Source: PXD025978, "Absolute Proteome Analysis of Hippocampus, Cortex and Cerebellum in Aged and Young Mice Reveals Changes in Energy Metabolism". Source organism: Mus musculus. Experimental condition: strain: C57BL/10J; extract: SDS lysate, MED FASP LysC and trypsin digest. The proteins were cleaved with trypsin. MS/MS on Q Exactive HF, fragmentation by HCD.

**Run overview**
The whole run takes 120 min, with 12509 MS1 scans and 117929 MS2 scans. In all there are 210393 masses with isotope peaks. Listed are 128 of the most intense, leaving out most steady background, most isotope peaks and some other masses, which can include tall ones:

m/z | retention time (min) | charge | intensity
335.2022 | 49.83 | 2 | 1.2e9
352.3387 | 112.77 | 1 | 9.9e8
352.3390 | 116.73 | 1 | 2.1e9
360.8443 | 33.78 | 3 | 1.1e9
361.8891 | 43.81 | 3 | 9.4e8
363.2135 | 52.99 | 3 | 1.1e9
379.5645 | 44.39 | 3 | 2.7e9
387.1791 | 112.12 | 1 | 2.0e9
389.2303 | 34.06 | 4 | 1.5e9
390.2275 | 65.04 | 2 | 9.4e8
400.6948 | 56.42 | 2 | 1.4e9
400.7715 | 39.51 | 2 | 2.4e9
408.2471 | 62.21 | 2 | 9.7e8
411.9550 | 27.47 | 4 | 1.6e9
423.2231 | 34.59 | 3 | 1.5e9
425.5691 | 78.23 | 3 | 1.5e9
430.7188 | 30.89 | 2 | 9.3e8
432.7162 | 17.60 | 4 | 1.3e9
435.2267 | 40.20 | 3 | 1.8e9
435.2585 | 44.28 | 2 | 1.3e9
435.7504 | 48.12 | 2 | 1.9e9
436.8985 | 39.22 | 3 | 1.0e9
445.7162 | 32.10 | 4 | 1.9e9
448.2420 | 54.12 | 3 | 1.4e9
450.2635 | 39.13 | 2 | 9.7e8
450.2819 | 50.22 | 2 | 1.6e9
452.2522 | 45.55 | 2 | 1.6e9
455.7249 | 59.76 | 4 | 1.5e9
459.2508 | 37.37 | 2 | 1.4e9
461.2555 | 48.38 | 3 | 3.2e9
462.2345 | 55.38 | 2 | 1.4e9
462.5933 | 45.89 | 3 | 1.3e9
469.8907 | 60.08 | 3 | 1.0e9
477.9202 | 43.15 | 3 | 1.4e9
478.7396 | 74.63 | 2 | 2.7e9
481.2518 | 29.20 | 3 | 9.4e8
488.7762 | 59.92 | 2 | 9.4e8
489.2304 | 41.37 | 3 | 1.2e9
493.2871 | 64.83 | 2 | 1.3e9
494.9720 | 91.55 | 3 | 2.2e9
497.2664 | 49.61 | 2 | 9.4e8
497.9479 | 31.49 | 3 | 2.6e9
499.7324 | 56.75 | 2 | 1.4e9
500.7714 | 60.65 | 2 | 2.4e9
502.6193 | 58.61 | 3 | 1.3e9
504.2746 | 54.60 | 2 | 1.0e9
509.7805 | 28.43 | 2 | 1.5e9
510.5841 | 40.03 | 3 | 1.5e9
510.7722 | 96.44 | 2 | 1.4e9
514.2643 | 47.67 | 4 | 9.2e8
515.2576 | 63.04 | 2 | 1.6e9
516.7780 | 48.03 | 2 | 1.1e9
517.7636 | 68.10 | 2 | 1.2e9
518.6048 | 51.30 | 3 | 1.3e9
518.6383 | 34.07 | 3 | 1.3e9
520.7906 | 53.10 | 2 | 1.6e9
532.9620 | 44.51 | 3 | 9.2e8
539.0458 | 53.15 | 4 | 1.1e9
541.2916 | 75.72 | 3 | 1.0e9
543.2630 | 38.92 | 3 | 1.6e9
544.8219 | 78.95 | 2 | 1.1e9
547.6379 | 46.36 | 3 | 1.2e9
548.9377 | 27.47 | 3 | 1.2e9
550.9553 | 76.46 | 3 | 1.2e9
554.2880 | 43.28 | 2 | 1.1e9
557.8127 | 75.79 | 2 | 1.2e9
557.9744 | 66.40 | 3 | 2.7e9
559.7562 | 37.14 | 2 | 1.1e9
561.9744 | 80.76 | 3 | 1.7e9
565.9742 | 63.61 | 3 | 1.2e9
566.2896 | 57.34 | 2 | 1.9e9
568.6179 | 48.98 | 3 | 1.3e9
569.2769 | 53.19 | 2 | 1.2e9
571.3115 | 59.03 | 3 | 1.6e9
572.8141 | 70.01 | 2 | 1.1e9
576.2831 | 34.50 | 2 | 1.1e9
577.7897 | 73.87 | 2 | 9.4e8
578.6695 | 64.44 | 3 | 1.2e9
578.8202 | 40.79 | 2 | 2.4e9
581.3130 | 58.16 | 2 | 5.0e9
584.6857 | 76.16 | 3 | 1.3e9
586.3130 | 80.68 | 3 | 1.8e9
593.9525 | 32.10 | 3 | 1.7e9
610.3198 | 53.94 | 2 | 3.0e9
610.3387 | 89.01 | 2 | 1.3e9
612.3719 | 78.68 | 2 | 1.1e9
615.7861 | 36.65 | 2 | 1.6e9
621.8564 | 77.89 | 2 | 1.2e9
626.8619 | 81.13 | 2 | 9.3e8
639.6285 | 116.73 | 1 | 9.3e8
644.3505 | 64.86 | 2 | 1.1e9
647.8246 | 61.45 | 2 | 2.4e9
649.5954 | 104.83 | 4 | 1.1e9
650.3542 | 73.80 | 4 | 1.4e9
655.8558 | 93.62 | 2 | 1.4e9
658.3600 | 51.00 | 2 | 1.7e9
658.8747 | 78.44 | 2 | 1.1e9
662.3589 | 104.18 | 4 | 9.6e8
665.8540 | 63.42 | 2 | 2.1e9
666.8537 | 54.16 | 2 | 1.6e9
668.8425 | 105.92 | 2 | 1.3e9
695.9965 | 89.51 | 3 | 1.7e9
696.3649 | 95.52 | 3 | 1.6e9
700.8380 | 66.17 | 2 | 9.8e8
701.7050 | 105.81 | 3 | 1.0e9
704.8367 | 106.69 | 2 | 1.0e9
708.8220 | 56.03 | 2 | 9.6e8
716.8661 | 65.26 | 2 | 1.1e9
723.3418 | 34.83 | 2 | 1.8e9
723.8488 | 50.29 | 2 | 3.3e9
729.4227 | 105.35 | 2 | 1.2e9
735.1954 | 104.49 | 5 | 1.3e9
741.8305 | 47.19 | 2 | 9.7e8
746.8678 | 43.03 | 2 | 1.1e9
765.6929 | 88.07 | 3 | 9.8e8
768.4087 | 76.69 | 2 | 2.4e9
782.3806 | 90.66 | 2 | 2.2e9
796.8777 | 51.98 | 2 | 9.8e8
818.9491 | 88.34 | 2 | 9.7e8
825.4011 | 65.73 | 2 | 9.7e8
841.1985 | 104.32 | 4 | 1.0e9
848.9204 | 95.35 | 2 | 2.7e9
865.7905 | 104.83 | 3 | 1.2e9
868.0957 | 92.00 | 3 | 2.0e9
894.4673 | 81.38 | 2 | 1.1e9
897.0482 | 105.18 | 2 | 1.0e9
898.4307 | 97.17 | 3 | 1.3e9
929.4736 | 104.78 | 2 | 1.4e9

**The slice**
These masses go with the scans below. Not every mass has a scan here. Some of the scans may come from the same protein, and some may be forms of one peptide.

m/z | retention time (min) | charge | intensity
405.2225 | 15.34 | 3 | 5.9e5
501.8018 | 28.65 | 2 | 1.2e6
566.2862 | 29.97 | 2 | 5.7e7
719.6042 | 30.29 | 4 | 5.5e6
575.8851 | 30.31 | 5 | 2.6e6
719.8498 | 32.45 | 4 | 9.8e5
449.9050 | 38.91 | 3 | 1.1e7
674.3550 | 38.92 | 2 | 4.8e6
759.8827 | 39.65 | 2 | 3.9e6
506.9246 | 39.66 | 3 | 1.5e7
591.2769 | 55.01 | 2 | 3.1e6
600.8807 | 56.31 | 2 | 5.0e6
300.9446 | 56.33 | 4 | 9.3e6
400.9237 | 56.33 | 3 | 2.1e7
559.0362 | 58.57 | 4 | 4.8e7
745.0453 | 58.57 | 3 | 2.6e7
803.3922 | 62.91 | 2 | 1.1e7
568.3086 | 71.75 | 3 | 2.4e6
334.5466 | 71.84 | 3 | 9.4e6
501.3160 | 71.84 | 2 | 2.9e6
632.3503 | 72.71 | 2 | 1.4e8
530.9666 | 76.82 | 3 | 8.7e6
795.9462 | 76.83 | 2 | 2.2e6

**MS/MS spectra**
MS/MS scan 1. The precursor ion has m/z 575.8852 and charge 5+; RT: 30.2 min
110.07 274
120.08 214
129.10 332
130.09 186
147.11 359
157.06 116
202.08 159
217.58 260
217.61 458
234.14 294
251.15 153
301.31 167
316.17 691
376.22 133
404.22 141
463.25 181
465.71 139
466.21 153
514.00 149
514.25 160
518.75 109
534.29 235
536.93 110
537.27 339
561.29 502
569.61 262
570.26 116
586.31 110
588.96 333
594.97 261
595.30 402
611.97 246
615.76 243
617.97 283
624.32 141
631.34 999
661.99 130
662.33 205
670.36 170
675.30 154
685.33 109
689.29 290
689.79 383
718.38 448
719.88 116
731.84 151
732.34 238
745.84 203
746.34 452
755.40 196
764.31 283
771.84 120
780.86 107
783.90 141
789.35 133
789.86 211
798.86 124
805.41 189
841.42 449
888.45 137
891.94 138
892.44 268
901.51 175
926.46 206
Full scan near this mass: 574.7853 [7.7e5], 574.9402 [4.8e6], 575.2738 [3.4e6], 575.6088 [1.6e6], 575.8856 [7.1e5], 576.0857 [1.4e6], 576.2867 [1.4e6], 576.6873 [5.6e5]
What each peak is: y1 147.11 | y4 376.22 | y5 463.25 | y6 534.29 | y7 631.34 | y7++ 316.17 | y8 718.38 | y9 805.41 | y10 892.44 | b6 670.36 | b7++ 404.22 | b13++ 719.88 | b14++ 755.40 | b15++ 783.90 | b16++ 841.42 | b16+++ 561.29 | b17++ 891.94 | b17+++ 594.97 | b19+++ 661.99 | y1-H2O 129.10 | y1-NH3 130.09 | y15-NH3++ 675.30 | b18-H2O++ 926.46 | internal SN 202.08 | imm H 110.07 | imm F 120.08 | b17+++ isotope 595.30 | b19+++ isotope 662.33
Possible sequences:
1) RPTPAFHSSRTSLAGDTSNSSSPASTGAK 0.99
From: Microtubule-actin cross-linking factor 1, isoforms 1/2/3/4 (Macf1, Q9QXZ0)

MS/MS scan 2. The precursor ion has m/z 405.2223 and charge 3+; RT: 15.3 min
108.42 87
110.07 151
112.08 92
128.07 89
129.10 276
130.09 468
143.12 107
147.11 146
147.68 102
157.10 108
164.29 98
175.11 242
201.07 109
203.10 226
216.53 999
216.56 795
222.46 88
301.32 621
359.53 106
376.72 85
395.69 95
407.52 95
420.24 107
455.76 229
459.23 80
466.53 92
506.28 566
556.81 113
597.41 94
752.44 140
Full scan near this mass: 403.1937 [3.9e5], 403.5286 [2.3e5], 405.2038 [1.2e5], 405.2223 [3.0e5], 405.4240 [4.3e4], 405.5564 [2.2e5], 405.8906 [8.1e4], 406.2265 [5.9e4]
What each peak is: y1 147.11 | y7 752.44 | y7++ 376.72 | y8++ 420.24 | y9++ 455.76 | y10++ 506.28 | y11++ 556.81 | b2 203.10 | y1-H2O 129.10 | y1-NH3 130.09 | a2 175.11
Possible sequences:
1) TTTASPRTPGPK 0.99
From: Microtubule-actin cross-linking factor 1, isoforms 1/2/3/4 (Macf1, Q9QXZ0)

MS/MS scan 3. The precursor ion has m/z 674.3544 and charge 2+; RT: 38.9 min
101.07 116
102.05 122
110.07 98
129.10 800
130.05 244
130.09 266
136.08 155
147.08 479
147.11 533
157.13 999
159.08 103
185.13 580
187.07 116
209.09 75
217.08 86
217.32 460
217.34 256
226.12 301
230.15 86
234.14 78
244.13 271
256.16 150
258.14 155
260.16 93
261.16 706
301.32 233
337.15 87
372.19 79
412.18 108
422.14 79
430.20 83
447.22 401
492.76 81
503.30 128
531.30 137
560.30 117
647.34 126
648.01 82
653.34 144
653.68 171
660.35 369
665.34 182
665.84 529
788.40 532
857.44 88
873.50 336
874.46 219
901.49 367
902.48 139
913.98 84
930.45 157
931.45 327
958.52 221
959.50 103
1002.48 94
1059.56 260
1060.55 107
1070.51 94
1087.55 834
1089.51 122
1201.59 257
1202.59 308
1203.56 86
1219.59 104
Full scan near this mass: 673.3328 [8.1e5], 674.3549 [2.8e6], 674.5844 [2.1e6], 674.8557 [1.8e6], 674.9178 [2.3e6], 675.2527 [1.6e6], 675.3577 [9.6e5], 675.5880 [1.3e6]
What each peak is: y1 147.11 | y2 261.16 | y4 447.22 | y5 560.30 | b4 531.30 | b5 660.35 | b6 788.40 | b7 901.49 | b8 958.52 | b9 1087.55 | b10 1201.59 | y1-H2O 129.10 | y1-NH3 130.09 | y2-NH3 244.13 | y3-H2O 372.19 | y4-NH3 430.20 | b9-NH3 1070.51 | a7 873.50 | a9 1059.56 | parent-NH3++ 665.84 | imm Q 101.07 | imm E 102.05 | b10 isotope 1202.59
Possible sequences:
1) RFQVEQIGENK 0.99
From: Microtubule-actin cross-linking factor 1, isoforms 1/2/3/4 (Macf1, Q9QXZ0)

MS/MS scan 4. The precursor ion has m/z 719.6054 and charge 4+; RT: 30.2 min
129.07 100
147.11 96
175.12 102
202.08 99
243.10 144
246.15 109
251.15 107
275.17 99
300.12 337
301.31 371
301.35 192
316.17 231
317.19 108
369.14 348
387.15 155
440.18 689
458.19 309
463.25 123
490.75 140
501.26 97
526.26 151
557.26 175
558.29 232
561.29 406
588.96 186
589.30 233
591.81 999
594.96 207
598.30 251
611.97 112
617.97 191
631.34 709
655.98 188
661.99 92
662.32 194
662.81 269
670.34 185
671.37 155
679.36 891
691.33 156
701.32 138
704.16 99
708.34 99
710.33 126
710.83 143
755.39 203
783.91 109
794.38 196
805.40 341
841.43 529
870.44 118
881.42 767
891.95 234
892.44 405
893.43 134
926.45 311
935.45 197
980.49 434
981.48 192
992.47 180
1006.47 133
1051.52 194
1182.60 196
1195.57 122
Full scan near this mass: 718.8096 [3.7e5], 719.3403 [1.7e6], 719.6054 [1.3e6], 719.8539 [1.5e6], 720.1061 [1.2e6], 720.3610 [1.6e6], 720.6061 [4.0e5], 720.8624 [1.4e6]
Same neutral mass as scan 1, at another charge and at about the same time. Recurring here: that scan's b17+++, b19+++, y1, y5, y7, y7++, y9 and y10.
What each peak is: y1 147.11 | y3 275.17 | y5 463.25 | y7 631.34 | y7++ 316.17 | y9 805.40 | y10 892.44 | y11 1006.47 | b9 981.48 | b14++ 755.39 | b15++ 783.91 | b16++ 841.43 | b16+++ 561.29 | b17++ 891.95 | b17+++ 594.96 | b18++ 935.45 | b19++ 992.47 | b19+++ 661.99 | y16-H2O++ 710.33 | b18-H2O++ 926.45 | b19+++ isotope 662.32 | y16-H2O++ isotope 710.83
Possible sequences:
1) RPTPAFHSSRTSLAGDTSNSSSPASTGAK 0.90
From: Microtubule-actin cross-linking factor 1, isoforms 1/2/3/4 (Macf1, Q9QXZ0)

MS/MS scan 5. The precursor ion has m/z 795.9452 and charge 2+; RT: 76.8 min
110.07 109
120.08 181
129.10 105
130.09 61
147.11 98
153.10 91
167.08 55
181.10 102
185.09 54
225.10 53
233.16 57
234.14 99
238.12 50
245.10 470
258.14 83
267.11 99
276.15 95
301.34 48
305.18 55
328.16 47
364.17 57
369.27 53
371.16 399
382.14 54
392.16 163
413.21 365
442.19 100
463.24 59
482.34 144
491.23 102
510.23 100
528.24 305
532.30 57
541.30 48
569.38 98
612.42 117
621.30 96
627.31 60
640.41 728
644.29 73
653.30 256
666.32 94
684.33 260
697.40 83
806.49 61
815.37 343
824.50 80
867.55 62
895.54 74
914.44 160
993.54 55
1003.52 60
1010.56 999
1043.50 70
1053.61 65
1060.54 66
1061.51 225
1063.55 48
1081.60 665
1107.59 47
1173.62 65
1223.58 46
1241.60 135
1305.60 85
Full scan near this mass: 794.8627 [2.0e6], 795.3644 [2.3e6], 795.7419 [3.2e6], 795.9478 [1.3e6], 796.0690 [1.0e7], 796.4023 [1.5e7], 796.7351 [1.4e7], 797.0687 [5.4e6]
What each peak is: y1 147.11 | y2 234.14 | y3 305.18 | b8 1003.52 | b9 1060.54 | b10 1173.62 | y1-H2O 129.10 | y1-NH3 130.09 | imm F 120.08
Possible sequences:
1) ITRQEFIDGILASK 0.90
From: Microtubule-actin cross-linking factor 1, isoforms 1/2/3/4 (Macf1, Q9QXZ0)

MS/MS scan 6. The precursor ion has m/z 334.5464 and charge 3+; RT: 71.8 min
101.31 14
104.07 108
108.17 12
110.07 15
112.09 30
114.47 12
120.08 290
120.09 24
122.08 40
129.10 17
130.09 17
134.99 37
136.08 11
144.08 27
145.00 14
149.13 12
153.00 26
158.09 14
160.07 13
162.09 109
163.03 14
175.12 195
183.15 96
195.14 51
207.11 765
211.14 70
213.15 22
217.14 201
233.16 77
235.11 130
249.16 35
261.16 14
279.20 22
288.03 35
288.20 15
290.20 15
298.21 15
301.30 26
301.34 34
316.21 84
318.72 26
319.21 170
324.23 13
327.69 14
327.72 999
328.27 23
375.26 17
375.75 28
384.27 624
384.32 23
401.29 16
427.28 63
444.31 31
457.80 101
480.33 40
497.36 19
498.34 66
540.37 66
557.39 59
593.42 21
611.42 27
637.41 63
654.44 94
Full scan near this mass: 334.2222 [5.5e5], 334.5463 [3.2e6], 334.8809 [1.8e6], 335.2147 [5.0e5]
What each peak is: y1 175.12 | y3 444.31 | y4 557.39 | y4++ 279.20 | y5 654.44 | y5++ 327.72 | y6++ 384.27 | y7++ 457.80 | b2 235.11 | y1-NH3 158.09 | y3-NH3 427.28 | y4-NH3 540.37 | y5-NH3 637.41 | y5-NH3++ 319.21 | y6-NH3++ 375.75 | a2 207.11 | internal LP-CO 183.15 | internal LP 211.14 | internal FL-CO 233.16 | internal FL 261.16 | internal LPL 324.23 | internal PLLR 480.33 | imm R-NH3 112.09 | imm F 120.08
Possible sequences:
1) SFLPLLRR 0.99
From: D-beta-hydroxybutyrate dehydrogenase, mitochondrial (Bdh1, Q80XN0)

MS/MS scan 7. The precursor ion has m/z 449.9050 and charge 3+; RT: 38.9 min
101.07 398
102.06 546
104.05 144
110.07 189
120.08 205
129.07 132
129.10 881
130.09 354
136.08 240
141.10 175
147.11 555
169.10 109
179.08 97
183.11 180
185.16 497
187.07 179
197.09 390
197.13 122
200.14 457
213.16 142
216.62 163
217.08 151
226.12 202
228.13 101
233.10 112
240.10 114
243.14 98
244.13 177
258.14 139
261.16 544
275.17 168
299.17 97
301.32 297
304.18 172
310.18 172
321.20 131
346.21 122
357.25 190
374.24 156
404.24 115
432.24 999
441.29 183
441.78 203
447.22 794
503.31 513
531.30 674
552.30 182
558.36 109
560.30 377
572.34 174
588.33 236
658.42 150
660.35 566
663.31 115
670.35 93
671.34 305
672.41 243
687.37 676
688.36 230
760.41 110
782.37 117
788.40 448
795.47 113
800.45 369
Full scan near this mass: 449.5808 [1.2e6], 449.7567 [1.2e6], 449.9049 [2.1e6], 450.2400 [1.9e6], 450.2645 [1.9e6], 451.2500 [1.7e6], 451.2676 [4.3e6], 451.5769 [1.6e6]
The same neutral mass as scan 3, at another charge and at about the same time. The peaks in common include that scan's b4, b5, b6, y1, y2, y4 and y5.
What each peak is: y1 147.11 | y2 261.16 | y4 447.22 | y5 560.30 | y6 688.36 | b2 304.18 | b3 432.24 | b3++ 216.62 | b4 531.30 | b5 660.35 | b6 788.40 | y1-H2O 129.10 | y1-NH3 130.09 | y2-NH3 244.13 | y6-H2O 670.35 | y6-NH3 671.34 | a3 404.24 | a4 503.31 | a6 760.41 | internal QIG 299.17 | imm Q 101.07 | imm E 102.06 | imm F 120.08
Possible sequences:
1) RFQVEQIGENK 0.99
From: Microtubule-actin cross-linking factor 1, isoforms 1/2/3/4 (Macf1, Q9QXZ0)
Another precursor seems to contribute: VLDSGAPIK (2+), giving b2 213.16 | y3 357.25 | y6 572.34 | y7 687.37 | y8 800.45

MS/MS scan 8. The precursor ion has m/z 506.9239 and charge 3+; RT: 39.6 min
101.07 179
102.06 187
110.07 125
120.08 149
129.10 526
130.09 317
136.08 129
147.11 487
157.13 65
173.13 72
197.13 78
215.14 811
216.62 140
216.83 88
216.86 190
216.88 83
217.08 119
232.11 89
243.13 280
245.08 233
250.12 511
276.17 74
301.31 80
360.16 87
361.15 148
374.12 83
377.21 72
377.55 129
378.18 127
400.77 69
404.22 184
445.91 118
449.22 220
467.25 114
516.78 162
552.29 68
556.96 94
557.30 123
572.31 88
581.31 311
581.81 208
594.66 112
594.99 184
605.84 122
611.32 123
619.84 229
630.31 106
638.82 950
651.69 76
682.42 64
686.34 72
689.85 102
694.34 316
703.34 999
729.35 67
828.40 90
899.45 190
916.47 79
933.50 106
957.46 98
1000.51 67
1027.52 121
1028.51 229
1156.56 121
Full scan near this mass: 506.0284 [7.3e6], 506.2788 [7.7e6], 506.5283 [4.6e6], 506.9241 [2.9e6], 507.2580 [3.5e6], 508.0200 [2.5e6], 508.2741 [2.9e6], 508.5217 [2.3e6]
What each peak is: y1 147.11 | y2 250.12 | y3 378.18 | y4 449.22 | y8 933.50 | y8++ 467.25 | y9++ 516.78 | y11++ 638.82 | y12++ 703.34 | b2 243.13 | y1-H2O 129.10 | y1-NH3 130.09 | y2-H2O 232.11 | y3-NH3 361.15 | y8-NH3 916.47 | y10-H2O++ 572.31 | y11-NH3++ 630.31 | y12-H2O++ 694.34 | a2 215.14 | internal ED-CO 217.08 | internal ED 245.08 | internal EDE 374.12 | imm Q 101.07 | imm E 102.06
Possible sequences:
1) IEDEVTRQVAQCK 0.99
From: Microtubule-actin cross-linking factor 1, isoforms 1/2/3/4 (Macf1, Q9QXZ0)

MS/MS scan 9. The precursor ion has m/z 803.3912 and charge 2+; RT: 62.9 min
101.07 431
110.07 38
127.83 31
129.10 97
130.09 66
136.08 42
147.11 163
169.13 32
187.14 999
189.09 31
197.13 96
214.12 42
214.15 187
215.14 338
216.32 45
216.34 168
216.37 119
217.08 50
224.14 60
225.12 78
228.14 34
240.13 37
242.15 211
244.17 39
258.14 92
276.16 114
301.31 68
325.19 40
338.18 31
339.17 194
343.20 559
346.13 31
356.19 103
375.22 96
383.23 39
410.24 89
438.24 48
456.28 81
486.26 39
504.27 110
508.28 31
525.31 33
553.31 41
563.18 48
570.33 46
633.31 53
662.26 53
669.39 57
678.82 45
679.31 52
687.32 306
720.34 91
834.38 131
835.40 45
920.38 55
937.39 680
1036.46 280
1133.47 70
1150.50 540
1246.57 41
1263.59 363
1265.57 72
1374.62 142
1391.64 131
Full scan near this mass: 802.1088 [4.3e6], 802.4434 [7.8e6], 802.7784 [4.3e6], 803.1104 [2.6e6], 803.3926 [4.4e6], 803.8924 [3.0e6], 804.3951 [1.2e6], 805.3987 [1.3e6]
What each peak is: y1 147.11 | y2 276.16 | y3 375.22 | y4 504.27 | y5 633.31 | y6 720.34 | y7 834.38 | y8 937.39 | y9 1036.46 | y10 1150.50 | y11 1263.59 | y12 1391.64 | b2 215.14 | b3 343.20 | b4 456.28 | b5 570.33 | b6 669.39 | y1-H2O 129.10 | y1-NH3 130.09 | y2-H2O 258.14 | y4-H2O 486.26 | y10-NH3 1133.47 | y11-NH3 1246.57 | y12-NH3 1374.62 | y12-H2O++ 687.32 | b2-H2O 197.13 | b3-H2O 325.19 | a2 187.14 | internal SE-CO 189.09 | internal NV 214.12 | internal IQ-CO 214.15 | internal SE 217.08 | internal LN 228.14 | internal IQ 242.15 | internal SEE 346.13 | internal QLN 356.19 | imm Q 101.07
Possible sequences:
1) TIQLNVCNSEEVEK 0.99
From: D-beta-hydroxybutyrate dehydrogenase, mitochondrial (Bdh1, Q80XN0)

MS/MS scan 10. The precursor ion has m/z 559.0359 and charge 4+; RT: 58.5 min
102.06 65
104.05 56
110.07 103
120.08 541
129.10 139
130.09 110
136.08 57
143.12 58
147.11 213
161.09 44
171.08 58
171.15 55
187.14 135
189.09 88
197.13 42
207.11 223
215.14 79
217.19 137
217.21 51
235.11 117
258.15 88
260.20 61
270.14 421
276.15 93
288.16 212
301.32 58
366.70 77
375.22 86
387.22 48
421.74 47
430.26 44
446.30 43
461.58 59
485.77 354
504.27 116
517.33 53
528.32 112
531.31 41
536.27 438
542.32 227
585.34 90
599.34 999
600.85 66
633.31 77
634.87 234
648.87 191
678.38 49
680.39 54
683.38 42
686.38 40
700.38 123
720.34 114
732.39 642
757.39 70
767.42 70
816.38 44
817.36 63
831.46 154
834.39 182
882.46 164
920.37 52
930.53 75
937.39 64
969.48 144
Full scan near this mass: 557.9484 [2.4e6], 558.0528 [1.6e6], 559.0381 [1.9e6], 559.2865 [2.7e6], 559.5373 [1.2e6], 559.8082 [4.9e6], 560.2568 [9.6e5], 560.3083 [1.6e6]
Against scan 9, this peptide measures about 627.35 Da heavier. The peaks in common include scan 9's y1, y2, y3, y4, y5, y6, y7 and y8.
What each peak is: y1 147.11 | y2 276.15 | y3 375.22 | y4 504.27 | y5 633.31 | y6 720.34 | y7 834.39 | y8 937.39 | b7++ 421.74 | b8++ 485.77 | b9++ 542.32 | b10++ 599.34 | b11++ 648.87 | b12++ 700.38 | b13++ 757.39 | y1-H2O 129.10 | y1-NH3 130.09 | y2-H2O 258.15 | y7-H2O 816.38 | y7-NH3 817.36 | y8-NH3 920.37 | imm E 102.06
Possible sequences:
1) SDRLRTIQLNVCNSEEVEK 0.99
From: D-beta-hydroxybutyrate dehydrogenase, mitochondrial (Bdh1, Q80XN0)
Another precursor seems to contribute: STVVPVPYEK (2+), giving b2 189.09 | b3 288.16 | b4 387.22 | y4 536.27 | b7 680.39 | y6 732.39 | y7 831.46 | y8 930.53

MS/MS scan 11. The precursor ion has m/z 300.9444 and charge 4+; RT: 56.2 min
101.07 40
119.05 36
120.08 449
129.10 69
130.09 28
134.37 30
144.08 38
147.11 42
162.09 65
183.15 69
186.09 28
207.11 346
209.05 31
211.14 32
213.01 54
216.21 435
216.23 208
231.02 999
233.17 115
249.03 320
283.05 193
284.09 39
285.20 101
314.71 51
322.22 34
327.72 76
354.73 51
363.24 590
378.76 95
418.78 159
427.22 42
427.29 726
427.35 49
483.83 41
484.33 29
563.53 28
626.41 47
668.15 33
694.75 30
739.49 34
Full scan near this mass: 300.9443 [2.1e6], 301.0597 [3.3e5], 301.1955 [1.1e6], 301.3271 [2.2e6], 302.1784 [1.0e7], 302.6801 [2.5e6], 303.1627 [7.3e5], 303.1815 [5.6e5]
Compared with scan 6, this peptide measures about 199.13 Da heavier. Shifted by that mass, divided by the ion's charge: scan 6's y4++ to 378.76 (y6++ here), y5++ to 427.29 (y7++ here), y6++ to 483.83 (y8++ here).
What each peak is: y1 147.11 | y5++ 322.22 | y6++ 378.76 | y7++ 427.29 | y7+++ 285.20 | y8++ 483.83 | y1-H2O 129.10 | y1-NH3 130.09 | y5-NH3 626.41 | y6-NH3 739.49 | y7-NH3++ 418.78 | a2 207.11 | imm F 120.08
Possible sequences:
1) SFLPLLRRAK 0.99
From: D-beta-hydroxybutyrate dehydrogenase, mitochondrial (Bdh1, Q80XN0)

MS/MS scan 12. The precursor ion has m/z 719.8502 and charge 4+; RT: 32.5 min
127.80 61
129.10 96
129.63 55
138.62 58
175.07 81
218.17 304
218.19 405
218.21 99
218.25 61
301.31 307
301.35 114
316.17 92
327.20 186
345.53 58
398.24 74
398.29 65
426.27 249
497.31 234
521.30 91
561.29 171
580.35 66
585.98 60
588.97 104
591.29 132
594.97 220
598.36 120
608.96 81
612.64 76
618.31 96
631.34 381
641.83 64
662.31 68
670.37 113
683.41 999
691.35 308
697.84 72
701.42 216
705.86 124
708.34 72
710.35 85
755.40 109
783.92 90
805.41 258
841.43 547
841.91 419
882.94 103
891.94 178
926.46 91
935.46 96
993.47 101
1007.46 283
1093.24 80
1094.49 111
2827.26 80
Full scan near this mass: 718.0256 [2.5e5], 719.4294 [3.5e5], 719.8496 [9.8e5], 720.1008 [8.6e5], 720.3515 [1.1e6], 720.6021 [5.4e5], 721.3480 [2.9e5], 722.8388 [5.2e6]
Compared with scan 4, the neutral mass is about 0.98 Da heavier. Shared peaks include scan 4's b16++, b16+++, b17++, b17+++, b18++, y7, y7++ and y9. Moved by the same mass, divided by the ion's charge: that scan's b19+++ to 662.31, y11 to 1007.46.
What each peak is: y7 631.34 | y7++ 316.17 | y9 805.41 | y11 1007.46 | y12 1094.49 | b6 670.37 | b14++ 755.40 | b15++ 783.92 | b16++ 841.43 | b16+++ 561.29 | b17++ 891.94 | b17+++ 594.97 | b18++ 935.46 | b19+++ 662.31 | y1-H2O 129.10 | b17-H2O++ 882.94 | b18-H2O++ 926.46
Possible sequences:
1) RPTPAFHSSRTSLAGDTSN[Deamidated]SSSPASTGAK 0.85
2) something else 0.15
From: Microtubule-actin cross-linking factor 1, isoforms 1/2/3/4 (Macf1, Q9QXZ0)

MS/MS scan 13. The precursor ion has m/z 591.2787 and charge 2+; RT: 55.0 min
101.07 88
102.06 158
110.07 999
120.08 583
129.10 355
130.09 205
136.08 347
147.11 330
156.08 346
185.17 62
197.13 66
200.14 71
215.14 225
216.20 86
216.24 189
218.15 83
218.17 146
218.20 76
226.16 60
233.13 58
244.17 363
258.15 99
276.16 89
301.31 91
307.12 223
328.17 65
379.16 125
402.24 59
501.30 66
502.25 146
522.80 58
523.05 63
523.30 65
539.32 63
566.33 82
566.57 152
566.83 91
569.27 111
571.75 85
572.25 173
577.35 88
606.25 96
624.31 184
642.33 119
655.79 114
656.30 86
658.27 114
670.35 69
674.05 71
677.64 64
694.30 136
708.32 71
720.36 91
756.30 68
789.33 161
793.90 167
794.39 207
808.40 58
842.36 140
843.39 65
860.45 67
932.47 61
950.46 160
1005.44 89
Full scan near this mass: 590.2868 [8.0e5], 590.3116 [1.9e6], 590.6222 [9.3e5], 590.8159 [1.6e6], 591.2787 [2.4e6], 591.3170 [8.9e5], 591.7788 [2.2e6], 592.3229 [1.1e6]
What each peak is: y1 147.11 | y2 276.16 | y4 502.25 | y8 860.45 | y1-H2O 129.10 | y1-NH3 130.09 | y2-H2O 258.15 | imm E 102.06 | imm F 120.08
Possible sequences:
1) ACFGTSLPEEK 0.90
From: Succinate dehydrogenase assembly factor 3, mitochondrial (Sdhaf3, Q8BQU3)

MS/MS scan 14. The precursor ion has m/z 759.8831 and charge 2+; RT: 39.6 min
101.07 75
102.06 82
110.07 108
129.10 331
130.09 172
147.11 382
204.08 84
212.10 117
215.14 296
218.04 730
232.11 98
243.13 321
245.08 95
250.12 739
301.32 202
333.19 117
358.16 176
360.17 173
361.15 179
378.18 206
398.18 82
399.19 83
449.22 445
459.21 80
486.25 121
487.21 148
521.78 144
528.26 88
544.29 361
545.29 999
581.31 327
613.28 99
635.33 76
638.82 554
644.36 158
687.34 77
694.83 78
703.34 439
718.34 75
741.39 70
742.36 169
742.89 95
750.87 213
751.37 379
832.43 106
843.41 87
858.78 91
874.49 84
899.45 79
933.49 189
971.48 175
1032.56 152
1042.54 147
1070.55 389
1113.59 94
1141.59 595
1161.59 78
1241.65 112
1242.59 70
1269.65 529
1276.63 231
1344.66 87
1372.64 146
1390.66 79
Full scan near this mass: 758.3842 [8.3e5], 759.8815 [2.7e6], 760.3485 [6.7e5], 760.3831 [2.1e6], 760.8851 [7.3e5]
Same neutral mass as scan 8, in a different charge state and at about the same time. Recurring here: scan 8's b2, y1, y2, y3, y4, y8, y11++ and y12++.
What each peak is: y1 147.11 | y2 250.12 | y3 378.18 | y4 449.22 | y7 832.43 | y8 933.49 | y9 1032.56 | y10 1161.59 | y10++ 581.31 | y11 1276.63 | y11++ 638.82 | y12++ 703.34 | b2 243.13 | b3 358.16 | b4 487.21 | b7 843.41 | b8 971.48 | b8++ 486.25 | b9 1070.55 | b10 1141.59 | b11 1269.65 | b11++ 635.33 | b12 1372.64 | y1-H2O 129.10 | y1-NH3 130.09 | y2-H2O 232.11 | y3-H2O 360.17 | y3-NH3 361.15 | y12-NH3++ 694.83 | a2 215.14 | a4 459.21 | a10 1113.59 | a11 1241.65 | a12 1344.66 | parent-H2O++ 750.87 | parent-NH3++ 751.37 | internal ED 245.08 | imm Q 101.07 | imm E 102.06
Possible sequences:
1) IEDEVTRQVAQCK 0.99
From: Microtubule-actin cross-linking factor 1, isoforms 1/2/3/4 (Macf1, Q9QXZ0)

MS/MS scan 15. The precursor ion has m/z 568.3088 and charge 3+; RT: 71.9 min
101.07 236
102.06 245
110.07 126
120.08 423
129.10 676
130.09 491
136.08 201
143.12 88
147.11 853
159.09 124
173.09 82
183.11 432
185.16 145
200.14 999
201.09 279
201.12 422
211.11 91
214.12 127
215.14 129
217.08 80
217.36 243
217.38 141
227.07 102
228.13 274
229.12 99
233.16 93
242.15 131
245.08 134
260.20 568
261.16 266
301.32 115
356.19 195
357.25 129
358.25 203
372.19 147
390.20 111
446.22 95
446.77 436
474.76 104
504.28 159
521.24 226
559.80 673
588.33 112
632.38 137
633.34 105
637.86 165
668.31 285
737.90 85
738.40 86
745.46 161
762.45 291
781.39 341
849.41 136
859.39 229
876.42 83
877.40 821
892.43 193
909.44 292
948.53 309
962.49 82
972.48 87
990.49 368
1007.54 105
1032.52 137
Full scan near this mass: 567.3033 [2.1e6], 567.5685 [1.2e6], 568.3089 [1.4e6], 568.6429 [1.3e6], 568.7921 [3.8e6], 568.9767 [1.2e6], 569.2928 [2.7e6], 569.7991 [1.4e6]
What each peak is: y1 147.11 | y7 762.45 | y8 948.53 | y8++ 474.76 | y10++ 588.33 | y11++ 637.86 | y13++ 737.90 | b2 229.12 | y1-H2O 129.10 | y1-NH3 130.09 | b2-H2O 211.11 | a1 102.06 | a2 201.12 | imm W 159.09
Possible sequences:
1) EVAEVNLWGTVRTTK 0.90
From: D-beta-hydroxybutyrate dehydrogenase, mitochondrial (Bdh1, Q80XN0)

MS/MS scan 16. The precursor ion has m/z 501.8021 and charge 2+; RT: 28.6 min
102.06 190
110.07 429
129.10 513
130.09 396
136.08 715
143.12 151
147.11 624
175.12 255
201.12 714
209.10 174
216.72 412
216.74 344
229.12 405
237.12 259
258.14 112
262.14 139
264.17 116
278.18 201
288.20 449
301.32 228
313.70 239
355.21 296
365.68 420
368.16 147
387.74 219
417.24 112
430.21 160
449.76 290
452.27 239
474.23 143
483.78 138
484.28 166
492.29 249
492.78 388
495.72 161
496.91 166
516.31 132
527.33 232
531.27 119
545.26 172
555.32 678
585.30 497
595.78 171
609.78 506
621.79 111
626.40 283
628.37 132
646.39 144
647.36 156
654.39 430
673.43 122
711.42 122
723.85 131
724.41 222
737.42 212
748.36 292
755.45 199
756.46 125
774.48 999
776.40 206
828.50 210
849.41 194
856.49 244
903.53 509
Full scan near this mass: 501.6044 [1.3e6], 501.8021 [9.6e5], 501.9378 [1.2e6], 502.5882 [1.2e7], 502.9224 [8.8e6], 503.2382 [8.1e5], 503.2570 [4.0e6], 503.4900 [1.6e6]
What each peak is: y1 147.11 | y6 673.43 | y7 774.48 | y7++ 387.74 | y8 903.53 | y8++ 452.27 | b2 229.12 | b8 856.49 | y1-H2O 129.10 | y1-NH3 130.09 | a2 201.12 | a8 828.50 | internal SGL 258.14 | imm E 102.06
Possible sequences:
1) VETIRSGLK 0.98
From: D-beta-hydroxybutyrate dehydrogenase, mitochondrial (Bdh1, Q80XN0)

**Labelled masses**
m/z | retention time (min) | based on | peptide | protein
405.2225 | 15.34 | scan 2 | TTTASPRTPGPK | Macf1
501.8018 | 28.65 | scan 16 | VETIRSGLK | Bdh1
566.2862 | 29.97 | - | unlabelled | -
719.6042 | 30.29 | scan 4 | RPTPAFHSSRTSLAGDTSNSSSPASTGAK | Macf1
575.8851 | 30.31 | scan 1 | RPTPAFHSSRTSLAGDTSNSSSPASTGAK | Macf1
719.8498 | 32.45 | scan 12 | RPTPAFHSSRTSLAGDTSN[Deamidated]SSSPASTGAK | Macf1
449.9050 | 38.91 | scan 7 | RFQVEQIGENK | Macf1
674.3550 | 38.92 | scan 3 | RFQVEQIGENK | Macf1
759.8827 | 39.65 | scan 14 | IEDEVTRQVAQCK | Macf1
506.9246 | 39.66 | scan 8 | IEDEVTRQVAQCK | Macf1
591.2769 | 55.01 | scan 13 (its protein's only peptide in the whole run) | ACFGTSLPEEK | Sdhaf3 (rests on one peptide)
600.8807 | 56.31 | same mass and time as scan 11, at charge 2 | SFLPLLRRAK | Bdh1
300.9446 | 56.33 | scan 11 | SFLPLLRRAK | Bdh1
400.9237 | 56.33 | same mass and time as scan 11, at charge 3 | SFLPLLRRAK | Bdh1
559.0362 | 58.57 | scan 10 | SDRLRTIQLNVCNSEEVEK | Bdh1
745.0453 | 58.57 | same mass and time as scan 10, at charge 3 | SDRLRTIQLNVCNSEEVEK | Bdh1
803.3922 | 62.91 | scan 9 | TIQLNVCNSEEVEK | Bdh1
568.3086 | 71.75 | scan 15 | EVAEVNLWGTVRTTK | Bdh1
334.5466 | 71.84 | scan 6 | SFLPLLRR | Bdh1
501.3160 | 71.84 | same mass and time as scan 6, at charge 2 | SFLPLLRR | Bdh1
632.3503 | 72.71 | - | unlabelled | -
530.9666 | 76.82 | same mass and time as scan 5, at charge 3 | ITRQEFIDGILASK | Macf1
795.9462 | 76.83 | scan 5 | ITRQEFIDGILASK | Macf1

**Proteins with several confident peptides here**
- Scans 1, 2, 3, 4, 5, 7, 8, 12 and 14: 5 peptides of Microtubule-actin cross-linking factor 1, isoforms 1/2/3/4 (Macf1, Q9QXZ0). These scans cover residues 7021-7034, 7082-7094, 7098-7108, 7237-7265 and 7342-7353 of its 7354 residues.
- Scans 6, 9, 10, 11, 15 and 16: 6 peptides of D-beta-hydroxybutyrate dehydrogenase, mitochondrial (Bdh1, Q80XN0). These scans cover residues 104-122, 124-132 and 163-187 of its 343 residues.